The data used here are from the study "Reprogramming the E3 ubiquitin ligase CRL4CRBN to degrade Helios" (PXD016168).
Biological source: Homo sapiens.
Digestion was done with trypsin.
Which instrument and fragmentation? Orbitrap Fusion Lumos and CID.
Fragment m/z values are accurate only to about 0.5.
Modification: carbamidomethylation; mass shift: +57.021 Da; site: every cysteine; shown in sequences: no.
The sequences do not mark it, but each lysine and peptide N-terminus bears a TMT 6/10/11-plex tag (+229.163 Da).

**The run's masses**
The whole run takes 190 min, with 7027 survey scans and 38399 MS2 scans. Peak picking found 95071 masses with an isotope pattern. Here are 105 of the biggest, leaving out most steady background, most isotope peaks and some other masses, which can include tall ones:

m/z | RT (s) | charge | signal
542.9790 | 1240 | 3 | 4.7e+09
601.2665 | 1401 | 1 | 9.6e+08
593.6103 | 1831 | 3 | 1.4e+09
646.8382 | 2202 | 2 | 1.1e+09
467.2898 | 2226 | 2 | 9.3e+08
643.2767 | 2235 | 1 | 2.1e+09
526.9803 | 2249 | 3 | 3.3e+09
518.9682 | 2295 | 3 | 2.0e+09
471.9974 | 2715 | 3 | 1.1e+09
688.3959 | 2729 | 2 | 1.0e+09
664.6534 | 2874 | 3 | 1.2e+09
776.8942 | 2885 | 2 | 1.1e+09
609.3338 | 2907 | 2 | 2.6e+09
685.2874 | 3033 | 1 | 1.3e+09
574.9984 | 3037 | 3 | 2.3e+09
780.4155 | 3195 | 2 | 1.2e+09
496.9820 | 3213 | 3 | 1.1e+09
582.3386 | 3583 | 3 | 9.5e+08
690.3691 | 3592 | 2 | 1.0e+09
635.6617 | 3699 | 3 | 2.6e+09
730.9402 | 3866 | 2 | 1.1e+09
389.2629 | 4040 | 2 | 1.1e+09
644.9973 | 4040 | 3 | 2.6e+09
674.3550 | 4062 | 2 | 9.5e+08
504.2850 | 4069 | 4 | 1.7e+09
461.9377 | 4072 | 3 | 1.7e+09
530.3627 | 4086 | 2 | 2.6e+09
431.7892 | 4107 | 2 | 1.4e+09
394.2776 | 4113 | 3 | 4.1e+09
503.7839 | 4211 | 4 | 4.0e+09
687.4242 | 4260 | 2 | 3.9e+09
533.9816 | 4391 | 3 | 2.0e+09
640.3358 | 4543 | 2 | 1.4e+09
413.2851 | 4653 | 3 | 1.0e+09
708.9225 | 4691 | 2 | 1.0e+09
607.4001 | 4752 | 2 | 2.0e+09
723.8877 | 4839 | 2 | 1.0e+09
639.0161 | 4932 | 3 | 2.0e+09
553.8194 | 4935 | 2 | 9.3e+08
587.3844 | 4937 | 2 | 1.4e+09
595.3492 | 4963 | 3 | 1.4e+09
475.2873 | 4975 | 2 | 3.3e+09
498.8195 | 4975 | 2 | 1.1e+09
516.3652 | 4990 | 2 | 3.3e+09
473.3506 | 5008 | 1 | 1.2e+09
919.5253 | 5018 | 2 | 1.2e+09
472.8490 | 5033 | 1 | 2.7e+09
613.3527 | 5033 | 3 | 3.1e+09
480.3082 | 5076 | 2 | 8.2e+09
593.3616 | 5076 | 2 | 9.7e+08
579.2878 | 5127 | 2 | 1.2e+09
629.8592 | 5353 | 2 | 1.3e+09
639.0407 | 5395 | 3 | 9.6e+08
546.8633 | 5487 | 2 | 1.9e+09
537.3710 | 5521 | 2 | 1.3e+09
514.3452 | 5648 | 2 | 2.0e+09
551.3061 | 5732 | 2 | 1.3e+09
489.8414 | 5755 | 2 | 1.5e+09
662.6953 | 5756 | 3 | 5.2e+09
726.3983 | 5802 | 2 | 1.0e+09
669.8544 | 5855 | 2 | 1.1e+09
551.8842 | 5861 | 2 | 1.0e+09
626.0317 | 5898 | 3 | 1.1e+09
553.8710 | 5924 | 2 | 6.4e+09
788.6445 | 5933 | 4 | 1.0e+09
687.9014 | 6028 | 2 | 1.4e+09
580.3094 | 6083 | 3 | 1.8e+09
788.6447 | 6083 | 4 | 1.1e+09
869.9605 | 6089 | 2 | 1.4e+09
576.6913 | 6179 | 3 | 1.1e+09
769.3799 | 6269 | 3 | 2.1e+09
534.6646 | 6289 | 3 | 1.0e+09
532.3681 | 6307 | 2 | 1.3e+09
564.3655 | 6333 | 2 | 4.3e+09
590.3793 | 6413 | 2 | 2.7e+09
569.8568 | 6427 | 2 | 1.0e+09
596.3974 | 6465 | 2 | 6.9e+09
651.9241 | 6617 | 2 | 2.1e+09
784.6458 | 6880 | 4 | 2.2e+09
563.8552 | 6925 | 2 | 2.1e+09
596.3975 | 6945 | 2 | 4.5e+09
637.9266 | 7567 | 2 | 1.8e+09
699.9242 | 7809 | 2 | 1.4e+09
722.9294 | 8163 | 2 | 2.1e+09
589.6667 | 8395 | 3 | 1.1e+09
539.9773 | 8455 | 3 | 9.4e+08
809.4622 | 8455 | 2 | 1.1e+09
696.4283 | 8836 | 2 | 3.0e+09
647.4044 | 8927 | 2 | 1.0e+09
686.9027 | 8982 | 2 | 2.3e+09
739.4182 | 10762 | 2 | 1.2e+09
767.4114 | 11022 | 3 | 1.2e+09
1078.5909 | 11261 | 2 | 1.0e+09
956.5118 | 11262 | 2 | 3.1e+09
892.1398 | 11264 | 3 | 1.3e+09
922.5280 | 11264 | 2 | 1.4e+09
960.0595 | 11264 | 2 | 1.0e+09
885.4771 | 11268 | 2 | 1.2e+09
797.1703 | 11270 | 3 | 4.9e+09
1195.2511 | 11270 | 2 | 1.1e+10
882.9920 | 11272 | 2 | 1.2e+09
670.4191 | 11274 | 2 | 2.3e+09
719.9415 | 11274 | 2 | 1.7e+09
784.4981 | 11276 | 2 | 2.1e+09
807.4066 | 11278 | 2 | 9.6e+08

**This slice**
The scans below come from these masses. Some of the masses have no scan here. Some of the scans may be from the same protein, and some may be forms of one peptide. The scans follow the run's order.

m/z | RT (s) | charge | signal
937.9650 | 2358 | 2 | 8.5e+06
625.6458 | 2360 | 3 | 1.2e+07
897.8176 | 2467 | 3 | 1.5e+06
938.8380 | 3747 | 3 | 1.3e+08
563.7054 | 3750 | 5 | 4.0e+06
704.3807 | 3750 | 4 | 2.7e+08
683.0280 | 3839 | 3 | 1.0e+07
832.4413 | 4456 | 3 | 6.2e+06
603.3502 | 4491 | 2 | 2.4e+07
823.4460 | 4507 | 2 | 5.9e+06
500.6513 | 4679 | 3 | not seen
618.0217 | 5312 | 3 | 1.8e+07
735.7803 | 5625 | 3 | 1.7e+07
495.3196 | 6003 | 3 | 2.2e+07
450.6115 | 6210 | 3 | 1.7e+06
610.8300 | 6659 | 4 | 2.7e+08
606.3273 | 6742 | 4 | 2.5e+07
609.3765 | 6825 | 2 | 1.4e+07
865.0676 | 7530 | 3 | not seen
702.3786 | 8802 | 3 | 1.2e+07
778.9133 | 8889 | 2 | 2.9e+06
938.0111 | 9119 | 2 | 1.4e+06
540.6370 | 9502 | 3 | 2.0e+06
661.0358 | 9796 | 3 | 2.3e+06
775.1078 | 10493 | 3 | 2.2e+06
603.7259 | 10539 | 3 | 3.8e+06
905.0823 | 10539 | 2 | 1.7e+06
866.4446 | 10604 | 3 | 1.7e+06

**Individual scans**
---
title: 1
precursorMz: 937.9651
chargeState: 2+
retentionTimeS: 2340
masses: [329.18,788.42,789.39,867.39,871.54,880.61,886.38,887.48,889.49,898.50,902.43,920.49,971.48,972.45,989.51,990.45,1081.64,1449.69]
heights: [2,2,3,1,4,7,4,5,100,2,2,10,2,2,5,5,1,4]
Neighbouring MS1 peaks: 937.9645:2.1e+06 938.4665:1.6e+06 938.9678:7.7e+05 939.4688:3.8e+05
ID: ELAGNSSTPPPVS[Phospho]PGR
P(correct): 0.85
From: B-cell lymphoma/leukemia 11B (BCL11B, Q9C0K0)
Peak identities:
ion	m/z
y3	329.18
y8-H3PO4	788.42
y7	789.39
b7-NH3	871.54
y8	886.38
b8-H2O	971.48
b8	989.51

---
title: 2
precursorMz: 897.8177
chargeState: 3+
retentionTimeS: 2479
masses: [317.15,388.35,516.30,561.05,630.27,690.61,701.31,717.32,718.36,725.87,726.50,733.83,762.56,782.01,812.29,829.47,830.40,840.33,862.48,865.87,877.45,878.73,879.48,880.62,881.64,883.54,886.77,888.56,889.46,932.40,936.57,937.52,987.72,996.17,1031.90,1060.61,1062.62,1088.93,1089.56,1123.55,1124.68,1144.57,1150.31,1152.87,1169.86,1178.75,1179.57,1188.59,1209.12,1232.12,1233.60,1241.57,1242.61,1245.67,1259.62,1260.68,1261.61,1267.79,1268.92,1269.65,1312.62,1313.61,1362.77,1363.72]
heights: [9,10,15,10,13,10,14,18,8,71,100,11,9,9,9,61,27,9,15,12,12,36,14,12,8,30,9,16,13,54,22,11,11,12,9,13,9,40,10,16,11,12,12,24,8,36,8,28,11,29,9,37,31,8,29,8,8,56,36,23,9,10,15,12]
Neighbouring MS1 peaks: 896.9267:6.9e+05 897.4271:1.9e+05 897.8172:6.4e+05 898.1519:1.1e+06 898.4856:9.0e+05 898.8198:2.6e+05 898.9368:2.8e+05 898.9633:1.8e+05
ID: SAQGGAQPSVEAPAAPRPTATQLTR
P(correct): 0.99
From: Mitochondrial glutamate carrier 1 (SLC25A22, Q9H936)
Peak identities:
ion	m/z
b1	317.15
b2	388.35
b3	516.30
b5	630.27
y13++	690.61
b6	701.31
y14++	725.87
b7	829.47
b7 isotope	830.40
y16++	840.33
y17++	883.54
y18++	932.40
y19++	996.17
y20++	1031.90
y22++	1088.93
y10-NH3	1123.55
y10-NH3 isotope	1124.68
y23++	1152.87
y24++	1188.59
b23++	1209.12
b11	1241.57
b11 isotope	1242.61
b24++	1259.62
b12	1312.62
b12 isotope	1313.61

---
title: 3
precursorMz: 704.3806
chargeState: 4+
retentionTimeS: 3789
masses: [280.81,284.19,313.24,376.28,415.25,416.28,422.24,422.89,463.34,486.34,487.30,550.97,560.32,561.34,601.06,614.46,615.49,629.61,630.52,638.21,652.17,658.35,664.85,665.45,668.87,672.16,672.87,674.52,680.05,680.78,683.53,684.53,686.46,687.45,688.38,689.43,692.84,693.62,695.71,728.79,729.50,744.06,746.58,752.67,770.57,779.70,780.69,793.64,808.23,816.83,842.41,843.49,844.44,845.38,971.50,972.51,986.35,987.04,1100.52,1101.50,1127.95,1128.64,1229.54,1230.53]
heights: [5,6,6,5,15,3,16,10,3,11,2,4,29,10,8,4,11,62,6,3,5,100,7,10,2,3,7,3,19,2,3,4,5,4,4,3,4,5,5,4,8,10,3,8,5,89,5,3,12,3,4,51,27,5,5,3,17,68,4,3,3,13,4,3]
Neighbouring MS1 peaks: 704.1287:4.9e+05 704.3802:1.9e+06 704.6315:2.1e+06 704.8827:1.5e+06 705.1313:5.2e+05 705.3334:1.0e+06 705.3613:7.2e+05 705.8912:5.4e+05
ID: ILEQEEEEEQAGKPGEPSK
P(correct): 0.99
From: Serrate RNA effector molecule homolog (SRRT, Q9BXP5)
Peak identities:
ion	m/z
y1	376.28
y6++ or b5++	422.24
y2	463.34
y10+++ or b6++	486.34
y3	560.32
y3 isotope	561.34
y13+++ or b8++	615.49
y8++	629.61
y14+++	658.35
y9++	664.85
b9++	680.05
b10++	744.06
y5	746.58
b11++	779.70
y11++	793.64
b12++	808.23
b5	842.41
y6	843.49
y6 isotope	844.44
b6	971.50
b6 isotope	972.51
b13++	986.35
b7	1100.52
b7 isotope	1101.50
b8	1229.54
b8 isotope	1230.53

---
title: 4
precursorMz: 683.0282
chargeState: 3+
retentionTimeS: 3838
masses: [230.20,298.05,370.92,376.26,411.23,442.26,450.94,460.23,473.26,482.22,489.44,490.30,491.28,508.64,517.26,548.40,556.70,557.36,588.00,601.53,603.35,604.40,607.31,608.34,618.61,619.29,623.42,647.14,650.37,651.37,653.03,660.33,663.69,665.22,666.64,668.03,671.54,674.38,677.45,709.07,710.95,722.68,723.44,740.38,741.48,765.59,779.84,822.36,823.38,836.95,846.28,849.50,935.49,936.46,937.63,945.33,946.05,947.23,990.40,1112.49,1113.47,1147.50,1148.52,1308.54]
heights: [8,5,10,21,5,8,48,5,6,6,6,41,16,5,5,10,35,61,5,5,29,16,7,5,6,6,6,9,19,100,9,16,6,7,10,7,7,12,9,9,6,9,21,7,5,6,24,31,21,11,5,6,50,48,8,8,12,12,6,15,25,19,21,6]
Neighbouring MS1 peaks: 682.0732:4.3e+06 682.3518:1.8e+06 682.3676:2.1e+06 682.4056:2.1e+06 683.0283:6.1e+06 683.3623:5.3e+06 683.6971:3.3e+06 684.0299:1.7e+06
ID: ETFSQIPDCHLNK
P(correct): 0.99
From: Zinc finger protein 101 (ZNF101, Q8IZC7)
Peak identities:
ion	m/z
y4++	370.92
y1	376.26
b2-H2O	442.26
y5++	450.94
b2	460.23
y2-NH3	473.26
y2	490.30
y2 isotope	491.28
y7++	556.70
y3	603.35
b3	607.31
y9++	677.45
b10++	722.68
y4	740.38
b11++	779.84
b5	822.36
b6	935.49
y7	1112.49
b8	1147.50

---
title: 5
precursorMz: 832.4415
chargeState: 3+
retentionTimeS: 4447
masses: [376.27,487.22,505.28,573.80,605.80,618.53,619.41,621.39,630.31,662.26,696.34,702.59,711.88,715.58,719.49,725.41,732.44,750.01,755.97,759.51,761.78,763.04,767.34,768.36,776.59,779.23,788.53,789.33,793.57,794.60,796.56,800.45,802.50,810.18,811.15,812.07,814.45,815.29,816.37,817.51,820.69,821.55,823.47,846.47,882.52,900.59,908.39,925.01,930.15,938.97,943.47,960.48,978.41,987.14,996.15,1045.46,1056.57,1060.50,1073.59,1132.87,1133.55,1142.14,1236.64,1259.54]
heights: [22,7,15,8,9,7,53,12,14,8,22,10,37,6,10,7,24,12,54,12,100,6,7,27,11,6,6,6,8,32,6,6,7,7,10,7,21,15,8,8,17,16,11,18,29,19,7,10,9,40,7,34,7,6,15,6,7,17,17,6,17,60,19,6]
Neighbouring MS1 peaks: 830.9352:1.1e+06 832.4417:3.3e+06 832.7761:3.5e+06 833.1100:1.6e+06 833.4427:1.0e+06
ID: no reliable match

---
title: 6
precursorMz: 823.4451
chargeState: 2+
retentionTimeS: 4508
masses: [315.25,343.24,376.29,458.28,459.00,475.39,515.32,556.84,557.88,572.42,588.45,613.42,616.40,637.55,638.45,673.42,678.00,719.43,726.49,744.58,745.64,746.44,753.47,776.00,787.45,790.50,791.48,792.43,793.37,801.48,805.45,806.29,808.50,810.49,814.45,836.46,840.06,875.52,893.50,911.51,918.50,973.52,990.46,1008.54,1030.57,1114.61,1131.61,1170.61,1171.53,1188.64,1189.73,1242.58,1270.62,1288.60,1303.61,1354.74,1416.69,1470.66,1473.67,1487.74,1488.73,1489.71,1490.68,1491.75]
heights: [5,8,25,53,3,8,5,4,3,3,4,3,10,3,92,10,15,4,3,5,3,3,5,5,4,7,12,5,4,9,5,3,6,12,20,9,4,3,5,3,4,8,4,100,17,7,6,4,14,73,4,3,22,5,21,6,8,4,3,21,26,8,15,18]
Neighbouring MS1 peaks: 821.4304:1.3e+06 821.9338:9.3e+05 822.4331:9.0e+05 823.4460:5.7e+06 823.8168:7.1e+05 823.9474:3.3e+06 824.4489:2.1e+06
ID: LDGTGYGDYVK
P(correct): 0.99
From: Low-density lipoprotein receptor-related protein 12 (LRP12, Q9Y561)
Peak identities:
ion	m/z
a1	315.25
b1	343.24
y1	376.29
b2	458.28
y2	475.39
b3	515.32
a4	588.45
b4	616.40
y3	638.45
b5	673.42
y4	753.47
a6	808.50
y5	810.49
precursor-H2O++	814.45
b6	836.46
b7-H2O	875.52
b7	893.50
y6	973.52
b8-H2O	990.46
b8	1008.54
y7	1030.57
y8-NH3	1114.61
y8	1131.61
y9-H2O	1170.61
b9	1171.53
y9	1188.64
y9 isotope	1189.73
b10	1270.62
y10	1303.61

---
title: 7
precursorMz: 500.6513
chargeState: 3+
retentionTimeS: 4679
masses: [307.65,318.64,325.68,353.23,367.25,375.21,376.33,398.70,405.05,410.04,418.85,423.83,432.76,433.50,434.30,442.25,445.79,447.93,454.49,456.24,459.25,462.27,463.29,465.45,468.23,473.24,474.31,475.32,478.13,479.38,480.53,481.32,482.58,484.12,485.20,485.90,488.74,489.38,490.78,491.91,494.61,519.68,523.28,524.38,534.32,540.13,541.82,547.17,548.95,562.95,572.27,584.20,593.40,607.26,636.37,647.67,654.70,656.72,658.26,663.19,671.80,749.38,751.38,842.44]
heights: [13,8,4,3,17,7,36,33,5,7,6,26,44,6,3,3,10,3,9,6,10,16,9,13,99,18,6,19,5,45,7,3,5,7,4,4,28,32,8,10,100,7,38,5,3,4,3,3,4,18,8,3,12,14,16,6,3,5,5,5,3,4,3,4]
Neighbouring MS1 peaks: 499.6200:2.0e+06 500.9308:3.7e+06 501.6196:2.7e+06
ID: LLHGTLIM[Oxidation]K
P(correct): 0.99
From: Integrator complex subunit 11 (INTS11, Q5TA45)
Peak identities:
ion	m/z
y3++	318.64
y4++	375.21
y1 or b5++	376.33
b6-H2O++	423.83
b6++	432.76
y6++	454.49
b2	456.24
b7++	489.38
precursor-H2O+++	494.61
y2	523.28
y2 isotope	524.38
b8++	562.95
b3	593.40
y3	636.37
y4	749.38
b5	751.38

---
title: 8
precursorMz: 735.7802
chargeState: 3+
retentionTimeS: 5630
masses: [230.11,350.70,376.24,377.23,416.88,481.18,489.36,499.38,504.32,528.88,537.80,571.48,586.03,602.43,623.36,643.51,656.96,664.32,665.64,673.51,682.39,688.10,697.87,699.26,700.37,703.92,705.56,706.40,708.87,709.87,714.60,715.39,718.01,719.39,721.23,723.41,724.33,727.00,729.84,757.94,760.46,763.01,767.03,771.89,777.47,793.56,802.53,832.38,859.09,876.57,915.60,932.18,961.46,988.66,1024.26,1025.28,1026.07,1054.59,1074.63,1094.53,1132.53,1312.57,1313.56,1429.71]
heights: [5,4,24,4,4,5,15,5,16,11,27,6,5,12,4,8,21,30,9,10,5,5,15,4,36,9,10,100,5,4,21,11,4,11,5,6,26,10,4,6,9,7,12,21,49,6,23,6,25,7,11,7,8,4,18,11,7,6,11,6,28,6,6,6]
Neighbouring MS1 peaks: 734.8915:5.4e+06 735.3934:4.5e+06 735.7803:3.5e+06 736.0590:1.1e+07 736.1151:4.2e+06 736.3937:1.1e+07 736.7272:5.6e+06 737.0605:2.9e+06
ID: IKPSLGSGSCSALIK
P(correct): 0.99
From: Putative phospholipase B-like 2 (PLBD2, Q8NHP8)
Peak identities:
ion	m/z
b2++	350.70
y1	376.24
y1 isotope	377.23
y2	489.36
b5++	499.38
y7++	504.32
b7++	571.48
y3	602.43
b9++	643.51
y4	673.51
b2-H2O	682.39
b2	700.37
b10-H2O++	714.60
b10++	723.41
precursor-H2O+++	729.84
b11-H2O++	757.94
y5	760.46
b11++	767.03
b12-H2O++	793.56
b12++	802.53
b13++	859.09
b14++	915.60
y14++	932.18
b6	1054.59

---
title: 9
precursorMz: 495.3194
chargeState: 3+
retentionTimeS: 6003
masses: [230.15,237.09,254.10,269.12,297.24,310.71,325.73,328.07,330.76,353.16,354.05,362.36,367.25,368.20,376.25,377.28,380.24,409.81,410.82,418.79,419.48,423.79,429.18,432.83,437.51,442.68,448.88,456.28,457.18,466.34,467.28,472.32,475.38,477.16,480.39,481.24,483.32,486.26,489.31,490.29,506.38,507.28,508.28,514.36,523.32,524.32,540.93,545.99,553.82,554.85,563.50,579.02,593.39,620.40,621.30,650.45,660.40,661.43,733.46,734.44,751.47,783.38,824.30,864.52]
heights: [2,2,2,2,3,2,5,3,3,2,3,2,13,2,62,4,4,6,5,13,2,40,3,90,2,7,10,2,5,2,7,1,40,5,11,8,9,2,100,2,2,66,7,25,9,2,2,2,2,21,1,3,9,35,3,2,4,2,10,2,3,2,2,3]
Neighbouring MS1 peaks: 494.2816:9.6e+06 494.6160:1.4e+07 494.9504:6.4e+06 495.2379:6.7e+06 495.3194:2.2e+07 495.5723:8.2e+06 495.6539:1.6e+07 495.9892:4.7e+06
Compared with scan 7, the neutral mass is about 16.00 Da lighter. Recurring here: that scan's b2, b3, b5 and b6++. Moved by the same mass, divided by the ion's charge: scan 7's b8++ to 554.85, y2 to 507.28, y3 to 620.40, y4 to 733.46.
ID: LLHGTLIMK
P(correct): 0.99
From: Integrator complex subunit 11 (INTS11, Q5TA45)
Peak identities:
ion	m/z
b3++	297.24
b4++	325.73
y4++ or b5-H2O++	367.25
y1	376.25
y1 isotope	377.28
b6-H2O++	423.79
b6++	432.83
b2	456.28
b7-H2O++	480.39
y2	507.28
y2 isotope	508.28
b8++	554.85
b3	593.39
y3	620.40
y3 isotope	621.30
y4	733.46
y4 isotope	734.44
b5	751.47
b6	864.52

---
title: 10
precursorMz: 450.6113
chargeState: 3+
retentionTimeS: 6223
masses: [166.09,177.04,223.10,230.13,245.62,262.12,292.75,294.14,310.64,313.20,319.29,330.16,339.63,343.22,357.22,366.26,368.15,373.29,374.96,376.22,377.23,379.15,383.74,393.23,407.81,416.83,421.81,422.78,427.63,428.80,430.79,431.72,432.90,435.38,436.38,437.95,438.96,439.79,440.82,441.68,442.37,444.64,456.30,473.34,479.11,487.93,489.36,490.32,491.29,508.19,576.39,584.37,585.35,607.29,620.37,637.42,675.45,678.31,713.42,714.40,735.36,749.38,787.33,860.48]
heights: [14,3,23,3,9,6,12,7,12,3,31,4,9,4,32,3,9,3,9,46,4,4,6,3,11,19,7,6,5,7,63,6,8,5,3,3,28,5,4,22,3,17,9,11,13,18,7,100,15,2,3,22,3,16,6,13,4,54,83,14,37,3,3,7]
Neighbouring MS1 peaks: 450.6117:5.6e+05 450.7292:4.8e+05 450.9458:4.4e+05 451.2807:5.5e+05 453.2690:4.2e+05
ID: LLQEFNK
P(correct): 0.99
From: Histone-lysine N-methyltransferase EHMT2 (EHMT2, Q96KQ7)
Peak identities:
ion	m/z
y2++	245.62
b3++	292.75
y3++	319.29
b1	343.22
b4++	357.22
y1	376.22
y1 isotope	377.23
y4++	383.74
b5++	430.79
y5-H2O++	438.96
precursor-H2O+++	444.64
b2	456.30
y2-NH3	473.34
b6++	487.93
y2	490.32
y2 isotope	491.29
b3	584.37
b3 isotope	585.35
y3-NH3	620.37
y3	637.42
b4	713.42
b4 isotope	714.40
y4-NH3	749.38
b5	860.48

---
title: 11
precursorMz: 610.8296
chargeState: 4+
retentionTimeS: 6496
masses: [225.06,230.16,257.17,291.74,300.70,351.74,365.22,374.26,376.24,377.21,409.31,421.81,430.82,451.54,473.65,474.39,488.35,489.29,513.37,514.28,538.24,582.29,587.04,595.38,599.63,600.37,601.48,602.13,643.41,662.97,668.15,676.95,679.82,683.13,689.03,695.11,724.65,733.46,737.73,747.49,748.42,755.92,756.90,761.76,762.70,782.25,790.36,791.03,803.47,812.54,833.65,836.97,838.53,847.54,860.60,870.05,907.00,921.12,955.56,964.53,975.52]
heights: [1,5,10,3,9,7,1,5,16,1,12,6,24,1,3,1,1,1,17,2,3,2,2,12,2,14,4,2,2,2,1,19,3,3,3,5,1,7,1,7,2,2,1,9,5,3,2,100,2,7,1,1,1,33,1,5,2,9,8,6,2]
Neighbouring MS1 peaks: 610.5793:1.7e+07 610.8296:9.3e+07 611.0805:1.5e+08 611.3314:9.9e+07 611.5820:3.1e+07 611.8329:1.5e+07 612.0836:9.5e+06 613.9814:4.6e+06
ID: KDDEENYLDLFSHK
P(correct): 0.99
From: KH domain-containing, RNA-binding, signal transduction-associated protein 1 (KHDRBS1, Q07666)
Peak identities:
ion	m/z
y2++	257.17
y3++	300.70
b2++	351.74
y4++	374.26
y1	376.24
y1 isotope	377.21
b3++	409.31
y5++	430.82
y2	513.37
y2 isotope	514.28
b5++	538.24
y3-H2O	582.29
b6++	595.38
y3	600.37
y3 isotope	601.48
b7++	676.95
b8++	733.46
y4	747.49
y4 isotope	748.42
b9++	791.03
y11++	812.54
b10++	847.54
y12++	870.05
b11++	921.12
b12-H2O++	955.56
b12++	964.53

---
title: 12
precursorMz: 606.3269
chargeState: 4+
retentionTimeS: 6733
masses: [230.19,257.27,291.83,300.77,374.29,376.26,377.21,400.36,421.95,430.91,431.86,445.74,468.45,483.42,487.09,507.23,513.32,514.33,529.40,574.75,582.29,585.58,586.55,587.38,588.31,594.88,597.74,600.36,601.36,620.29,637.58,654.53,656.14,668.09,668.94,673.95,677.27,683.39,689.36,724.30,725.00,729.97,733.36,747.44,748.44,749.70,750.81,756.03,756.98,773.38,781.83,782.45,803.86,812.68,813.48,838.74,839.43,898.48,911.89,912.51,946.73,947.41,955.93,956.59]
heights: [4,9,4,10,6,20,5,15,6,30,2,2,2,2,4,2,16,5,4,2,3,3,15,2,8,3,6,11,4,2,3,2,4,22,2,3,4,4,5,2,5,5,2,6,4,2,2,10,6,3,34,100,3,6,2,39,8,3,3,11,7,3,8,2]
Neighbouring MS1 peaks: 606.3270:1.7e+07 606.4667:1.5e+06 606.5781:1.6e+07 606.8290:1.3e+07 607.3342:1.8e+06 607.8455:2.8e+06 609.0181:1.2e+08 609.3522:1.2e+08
ID: no confident match

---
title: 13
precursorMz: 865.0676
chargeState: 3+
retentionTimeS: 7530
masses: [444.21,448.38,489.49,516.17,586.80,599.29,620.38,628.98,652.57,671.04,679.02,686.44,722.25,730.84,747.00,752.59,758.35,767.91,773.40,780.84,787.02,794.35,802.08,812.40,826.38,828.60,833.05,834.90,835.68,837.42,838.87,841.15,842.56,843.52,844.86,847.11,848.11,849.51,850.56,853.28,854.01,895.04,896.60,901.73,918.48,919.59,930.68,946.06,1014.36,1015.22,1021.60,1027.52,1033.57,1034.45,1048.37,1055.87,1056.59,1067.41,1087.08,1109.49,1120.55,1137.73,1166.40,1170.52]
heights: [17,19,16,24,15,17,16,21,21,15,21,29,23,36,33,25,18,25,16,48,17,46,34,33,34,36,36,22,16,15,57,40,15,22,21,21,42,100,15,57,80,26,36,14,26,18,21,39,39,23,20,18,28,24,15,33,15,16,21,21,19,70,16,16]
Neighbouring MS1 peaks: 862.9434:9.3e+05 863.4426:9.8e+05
ID: unidentified

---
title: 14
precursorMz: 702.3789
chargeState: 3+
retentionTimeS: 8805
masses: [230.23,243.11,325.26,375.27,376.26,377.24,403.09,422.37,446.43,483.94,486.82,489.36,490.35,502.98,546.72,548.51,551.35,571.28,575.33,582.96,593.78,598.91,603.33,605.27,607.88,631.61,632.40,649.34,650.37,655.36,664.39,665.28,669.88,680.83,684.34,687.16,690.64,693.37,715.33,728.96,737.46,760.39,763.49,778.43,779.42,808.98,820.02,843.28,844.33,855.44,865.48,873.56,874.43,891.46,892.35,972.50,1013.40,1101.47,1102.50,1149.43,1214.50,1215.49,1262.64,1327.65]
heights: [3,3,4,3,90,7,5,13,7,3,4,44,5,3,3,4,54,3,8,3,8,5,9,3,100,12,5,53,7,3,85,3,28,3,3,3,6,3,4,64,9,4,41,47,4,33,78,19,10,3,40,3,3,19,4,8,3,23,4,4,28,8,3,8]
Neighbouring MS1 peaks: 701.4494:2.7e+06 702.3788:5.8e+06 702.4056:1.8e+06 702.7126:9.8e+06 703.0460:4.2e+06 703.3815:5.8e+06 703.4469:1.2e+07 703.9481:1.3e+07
ID: EVQEEQEILECLK
P(correct): 0.99
From: Kinesin-like protein KIF16B (KIF16B, Q96L93)
Peak identities:
ion	m/z
y3++	325.26
y1	376.26
y1 isotope	377.24
b6++	486.82
y2	489.36
y2 isotope	490.35
y6++	502.98
b7++	551.35
b8-H2O++	598.91
b8++	607.88
y8++	631.61
y3	649.34
y3 isotope	650.37
b9-H2O++	655.36
b9++	664.39
b4	715.33
b10++	728.96
y4	778.43
y4 isotope	779.42
b11++	808.98
b12++	865.48
y5	891.46
y5 isotope	892.35
b6	972.50
b7	1101.47
b7 isotope	1102.50
b8	1214.50
b8 isotope	1215.49
b9	1327.65

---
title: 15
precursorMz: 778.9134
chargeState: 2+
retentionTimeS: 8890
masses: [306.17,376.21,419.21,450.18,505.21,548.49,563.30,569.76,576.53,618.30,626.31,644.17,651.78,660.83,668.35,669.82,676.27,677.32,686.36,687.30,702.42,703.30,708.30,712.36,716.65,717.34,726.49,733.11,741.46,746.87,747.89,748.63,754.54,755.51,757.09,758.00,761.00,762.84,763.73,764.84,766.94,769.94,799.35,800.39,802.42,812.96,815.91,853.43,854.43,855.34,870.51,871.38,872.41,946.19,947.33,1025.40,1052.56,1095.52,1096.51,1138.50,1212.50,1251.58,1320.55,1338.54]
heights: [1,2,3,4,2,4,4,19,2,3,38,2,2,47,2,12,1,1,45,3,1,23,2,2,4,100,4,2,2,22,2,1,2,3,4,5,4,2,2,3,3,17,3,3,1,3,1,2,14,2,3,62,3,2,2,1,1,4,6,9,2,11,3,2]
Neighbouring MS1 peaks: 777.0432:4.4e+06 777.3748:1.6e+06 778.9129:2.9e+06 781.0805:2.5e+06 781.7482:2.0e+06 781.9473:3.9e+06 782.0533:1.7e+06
ID: DCPTPAPGLLSLS
P(correct): 0.99
From: Superkiller complex protein 2 (SKIC2, Q15477)
Peak identities:
ion	m/z
y4	419.21
b2	505.21
y7-H2O	668.35
y7	686.36
y7 isotope	687.30
b4	703.30
precursor-H2O++	769.94
y9	854.43
y9 isotope	855.34
b6	871.38
b6 isotope	872.41
b8	1025.40
b9	1138.50
b10	1251.58
b11-H2O	1320.55

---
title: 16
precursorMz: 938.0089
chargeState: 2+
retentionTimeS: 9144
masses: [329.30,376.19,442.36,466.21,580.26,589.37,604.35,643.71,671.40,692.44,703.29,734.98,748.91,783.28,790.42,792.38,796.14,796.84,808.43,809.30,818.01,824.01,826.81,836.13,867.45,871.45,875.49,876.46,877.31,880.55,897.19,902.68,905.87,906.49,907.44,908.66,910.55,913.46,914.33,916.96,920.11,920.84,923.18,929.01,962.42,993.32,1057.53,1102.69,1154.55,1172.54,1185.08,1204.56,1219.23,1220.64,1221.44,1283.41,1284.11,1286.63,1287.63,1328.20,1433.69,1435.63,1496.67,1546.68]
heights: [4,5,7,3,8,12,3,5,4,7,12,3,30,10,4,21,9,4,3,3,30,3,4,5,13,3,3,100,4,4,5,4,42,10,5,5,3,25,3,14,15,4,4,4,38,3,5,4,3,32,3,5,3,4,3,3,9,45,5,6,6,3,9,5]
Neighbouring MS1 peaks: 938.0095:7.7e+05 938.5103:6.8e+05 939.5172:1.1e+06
ID: VLTQM[Oxidation]GSPLNPISSVS
P(correct): 0.99
From: Mothers against decapentaplegic homolog 5 (SMAD5, Q99717)
Peak identities:
ion	m/z
b1	329.30
b2	442.36
y6	589.37
b4	671.40
y7	703.29
a5	790.42
b6	875.49
y9	913.46
y9 isotope	914.33
precursor-H2O++	929.01
b7	962.42
y11	1057.53
b9-H2O	1154.55
b9	1172.54
y12	1204.56
b10	1286.63
b10 isotope	1287.63
y14	1433.69
b12	1496.67
y15	1546.68

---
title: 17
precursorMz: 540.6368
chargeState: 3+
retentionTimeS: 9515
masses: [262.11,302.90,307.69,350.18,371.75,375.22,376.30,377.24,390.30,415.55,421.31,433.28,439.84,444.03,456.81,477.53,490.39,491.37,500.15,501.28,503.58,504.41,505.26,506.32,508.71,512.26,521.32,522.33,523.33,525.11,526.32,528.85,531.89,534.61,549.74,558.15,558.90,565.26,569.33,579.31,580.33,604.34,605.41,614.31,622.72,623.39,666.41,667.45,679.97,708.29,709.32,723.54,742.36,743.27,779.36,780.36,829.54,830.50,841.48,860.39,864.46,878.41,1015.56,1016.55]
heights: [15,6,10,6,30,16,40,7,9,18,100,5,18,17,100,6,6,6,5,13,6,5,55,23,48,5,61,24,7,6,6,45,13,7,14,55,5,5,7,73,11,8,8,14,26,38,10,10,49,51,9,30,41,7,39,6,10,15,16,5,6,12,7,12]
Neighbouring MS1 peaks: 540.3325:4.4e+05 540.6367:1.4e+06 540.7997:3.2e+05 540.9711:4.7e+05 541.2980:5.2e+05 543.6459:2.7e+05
ID: not identified

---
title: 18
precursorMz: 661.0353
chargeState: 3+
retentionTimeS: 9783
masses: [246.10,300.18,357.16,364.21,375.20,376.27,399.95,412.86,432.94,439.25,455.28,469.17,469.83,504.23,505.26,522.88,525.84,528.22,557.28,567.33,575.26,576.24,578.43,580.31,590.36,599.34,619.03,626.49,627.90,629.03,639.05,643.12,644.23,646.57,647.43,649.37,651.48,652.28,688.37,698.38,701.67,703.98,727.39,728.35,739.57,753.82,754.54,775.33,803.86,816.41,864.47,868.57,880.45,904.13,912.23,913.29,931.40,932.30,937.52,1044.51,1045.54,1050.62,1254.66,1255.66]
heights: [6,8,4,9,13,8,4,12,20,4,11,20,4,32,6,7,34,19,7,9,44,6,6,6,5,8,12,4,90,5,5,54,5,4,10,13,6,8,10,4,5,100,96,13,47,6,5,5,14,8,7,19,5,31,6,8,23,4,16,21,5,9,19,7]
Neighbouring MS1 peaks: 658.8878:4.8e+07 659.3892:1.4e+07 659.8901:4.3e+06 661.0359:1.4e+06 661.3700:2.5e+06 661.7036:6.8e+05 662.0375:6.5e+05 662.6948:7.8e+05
ID: IGQAQPIIDQLAEEAR
P(correct): 0.99
From: Poly(U)-binding-splicing factor PUF60 (PUF60, Q9UHX1)
Peak identities:
ion	m/z
y2	246.10
y3-H2O	357.16
b5++	364.21
y3	375.20
b6++	412.86
y4	504.23
y4 isotope	505.26
y9++	522.88
b8++	525.84
b3	528.22
y5-H2O	557.28
y5	575.26
y5 isotope	576.24
b4	599.34
y11-H2O++	619.03
y11++	627.90
b10++	647.43
y6	688.37
b11++	703.98
b5 or y13++	727.39
b12++	739.57
b13++	803.86
y7	816.41
b14++	868.57
b15++	904.13
y8	931.40
y8 isotope	932.30
b7	937.52
y9	1044.51
y9 isotope	1045.54
b8	1050.62
y11	1254.66
y11 isotope	1255.66

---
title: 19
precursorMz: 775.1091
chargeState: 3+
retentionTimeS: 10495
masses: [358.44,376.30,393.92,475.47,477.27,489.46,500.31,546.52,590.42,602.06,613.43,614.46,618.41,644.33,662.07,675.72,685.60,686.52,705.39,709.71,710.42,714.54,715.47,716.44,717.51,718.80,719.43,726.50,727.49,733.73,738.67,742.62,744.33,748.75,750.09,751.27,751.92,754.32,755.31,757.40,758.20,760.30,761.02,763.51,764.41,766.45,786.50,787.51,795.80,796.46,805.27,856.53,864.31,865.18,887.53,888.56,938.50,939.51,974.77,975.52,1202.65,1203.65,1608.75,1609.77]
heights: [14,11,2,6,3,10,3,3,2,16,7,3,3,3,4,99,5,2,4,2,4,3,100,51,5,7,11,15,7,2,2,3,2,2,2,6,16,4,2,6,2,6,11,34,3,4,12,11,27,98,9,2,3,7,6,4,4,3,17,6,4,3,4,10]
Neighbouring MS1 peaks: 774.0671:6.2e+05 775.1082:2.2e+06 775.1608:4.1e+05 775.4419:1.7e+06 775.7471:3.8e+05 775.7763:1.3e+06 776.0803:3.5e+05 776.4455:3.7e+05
ID: AAGALLN[Ammonia-loss]GPPQFSTAPEIK
P(correct): 0.45
Alternatives: AAGALLNGPPQ[Ammonia-loss]FSTAPEIK (prob. 0.25)
Localization is not certain.
From: CCR4-NOT transcription complex subunit 3 (CNOT3, O75175), if the peptide is right
Peak identities for the first candidate:
ion	m/z
y4++	358.44
y1	376.30
y5++	393.92
y2 or b9++	489.46
b4	500.31
b11++	602.06
b5	613.43
b5 isotope	614.46
y3	618.41
b12++	675.72
y4	715.47
y4 isotope	716.44
b6	726.50
b6 isotope	727.49
y5	786.50
b15-H2O++	795.80
b15++	805.27
y6	887.53
y6 isotope	888.56
b18++	974.77
b11	1202.65
b11 isotope	1203.65
b15	1608.75

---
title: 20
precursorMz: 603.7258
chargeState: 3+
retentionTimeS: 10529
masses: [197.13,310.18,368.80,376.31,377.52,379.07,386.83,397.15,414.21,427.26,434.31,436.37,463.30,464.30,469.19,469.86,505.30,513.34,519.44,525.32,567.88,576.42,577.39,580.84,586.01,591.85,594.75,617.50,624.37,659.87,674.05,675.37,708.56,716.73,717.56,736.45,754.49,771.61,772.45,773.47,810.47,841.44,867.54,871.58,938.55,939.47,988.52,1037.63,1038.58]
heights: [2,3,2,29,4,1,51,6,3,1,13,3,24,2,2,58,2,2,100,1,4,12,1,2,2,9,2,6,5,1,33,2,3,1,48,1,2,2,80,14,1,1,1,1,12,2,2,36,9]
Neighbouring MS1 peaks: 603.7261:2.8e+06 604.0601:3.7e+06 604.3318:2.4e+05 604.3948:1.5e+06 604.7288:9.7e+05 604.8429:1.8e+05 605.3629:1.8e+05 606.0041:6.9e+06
ID: PVVVSVGAVPVLSK
P(correct): 0.99
From: Selenocysteine insertion sequence-binding protein 2 (SECISBP2, Q96T21)
Peak identities:
ion	m/z
y1	376.31
y5++	386.83
b7++	434.31
y6++	436.37
y2	463.30
y2 isotope	464.30
b8++	469.86
b9++	519.44
b10++	567.88
y3	576.42
y3 isotope	577.39
b11++	617.50
b4	624.37
b12++	674.05
y4	675.37
b13-H2O++	708.56
b13++	717.56
y5	772.45
y5 isotope	773.47
b7	867.54
b8	938.55
b8 isotope	939.47
b9	1037.63
b9 isotope	1038.58

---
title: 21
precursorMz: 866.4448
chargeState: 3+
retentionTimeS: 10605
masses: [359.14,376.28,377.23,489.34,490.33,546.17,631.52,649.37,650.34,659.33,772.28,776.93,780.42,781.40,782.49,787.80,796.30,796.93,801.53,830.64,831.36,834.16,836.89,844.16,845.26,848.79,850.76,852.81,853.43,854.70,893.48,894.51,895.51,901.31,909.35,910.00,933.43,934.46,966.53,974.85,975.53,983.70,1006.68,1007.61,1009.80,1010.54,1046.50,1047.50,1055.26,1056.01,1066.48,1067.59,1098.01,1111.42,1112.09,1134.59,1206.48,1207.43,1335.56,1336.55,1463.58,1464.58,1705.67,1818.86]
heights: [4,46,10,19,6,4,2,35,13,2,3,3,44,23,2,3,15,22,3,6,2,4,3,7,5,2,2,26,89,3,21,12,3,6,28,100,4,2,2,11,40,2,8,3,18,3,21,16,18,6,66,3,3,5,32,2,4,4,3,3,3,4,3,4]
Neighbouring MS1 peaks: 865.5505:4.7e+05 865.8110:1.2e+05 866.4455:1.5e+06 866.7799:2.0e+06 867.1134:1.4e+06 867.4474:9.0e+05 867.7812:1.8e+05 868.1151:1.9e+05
ID: EPYENAICEQQLIMCIK
P(correct): 0.99
From: Receptor-interacting serine/threonine-protein kinase 1 (RIPK1, Q13546)
Peak identities:
ion	m/z
y1	376.28
y1 isotope	377.23
y2	489.34
y2 isotope	490.33
y3	649.37
y3 isotope	650.34
b9-H2O++	659.33
y4	780.42
y4 isotope	781.40
b11++	796.30
b12++	852.81
y5	893.48
y5 isotope	894.51
b13++	909.35
b6	933.43
b6 isotope	934.46
b14++	974.85
y6	1006.68
y6 isotope	1007.61
b7	1046.50
b7 isotope	1047.50
b15++	1055.26
y7	1134.59
b8	1206.48
b8 isotope	1207.43
b9	1335.56
b9 isotope	1336.55
b10	1463.58

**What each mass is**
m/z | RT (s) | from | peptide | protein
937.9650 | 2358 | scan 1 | ELAGNSSTPPPVS[Phospho]PGR | BCL11B
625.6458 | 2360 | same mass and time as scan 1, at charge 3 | ELAGNSSTPPPVS[Phospho]PGR | BCL11B
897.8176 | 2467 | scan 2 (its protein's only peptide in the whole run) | SAQGGAQPSVEAPAAPRPTATQLTR | SLC25A22 (rests on one peptide)
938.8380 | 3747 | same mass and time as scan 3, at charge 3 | ILEQEEEEEQAGKPGEPSK | SRRT
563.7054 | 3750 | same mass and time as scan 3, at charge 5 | ILEQEEEEEQAGKPGEPSK | SRRT
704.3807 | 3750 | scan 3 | ILEQEEEEEQAGKPGEPSK | SRRT
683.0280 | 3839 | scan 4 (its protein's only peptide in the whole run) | ETFSQIPDCHLNK | ZNF101 (rests on one peptide)
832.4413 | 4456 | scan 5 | unlabelled | -
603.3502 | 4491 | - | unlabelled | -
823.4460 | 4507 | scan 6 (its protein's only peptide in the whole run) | LDGTGYGDYVK | LRP12 (rests on one peptide)
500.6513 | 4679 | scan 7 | LLHGTLIM[Oxidation]K | INTS11
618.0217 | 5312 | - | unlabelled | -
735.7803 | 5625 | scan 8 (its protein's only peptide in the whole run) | IKPSLGSGSCSALIK | PLBD2 (rests on one peptide)
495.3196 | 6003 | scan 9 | LLHGTLIMK | INTS11
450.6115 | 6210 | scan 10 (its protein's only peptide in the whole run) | LLQEFNK | EHMT2 (rests on one peptide)
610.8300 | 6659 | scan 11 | KDDEENYLDLFSHK | KHDRBS1
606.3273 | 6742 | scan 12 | unlabelled | -
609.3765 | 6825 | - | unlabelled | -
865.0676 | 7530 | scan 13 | unlabelled | -
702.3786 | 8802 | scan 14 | EVQEEQEILECLK | KIF16B
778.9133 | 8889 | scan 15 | DCPTPAPGLLSLS | SKIC2
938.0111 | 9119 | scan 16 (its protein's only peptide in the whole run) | VLTQM[Oxidation]GSPLNPISSVS | SMAD5 (rests on one peptide)
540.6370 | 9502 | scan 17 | unlabelled | -
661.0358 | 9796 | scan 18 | IGQAQPIIDQLAEEAR | PUF60
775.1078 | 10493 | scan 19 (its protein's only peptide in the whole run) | AAGALLN[Ammonia-loss]GPPQFSTAPEIK (only a guess) | CNOT3, if the peptide is right (rests on one peptide)
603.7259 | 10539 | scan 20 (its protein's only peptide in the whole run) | PVVVSVGAVPVLSK | SECISBP2 (rests on one peptide)
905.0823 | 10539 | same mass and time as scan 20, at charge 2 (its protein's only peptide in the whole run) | PVVVSVGAVPVLSK | SECISBP2 (rests on one peptide)
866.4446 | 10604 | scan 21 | EPYENAICEQQLIMCIK | RIPK1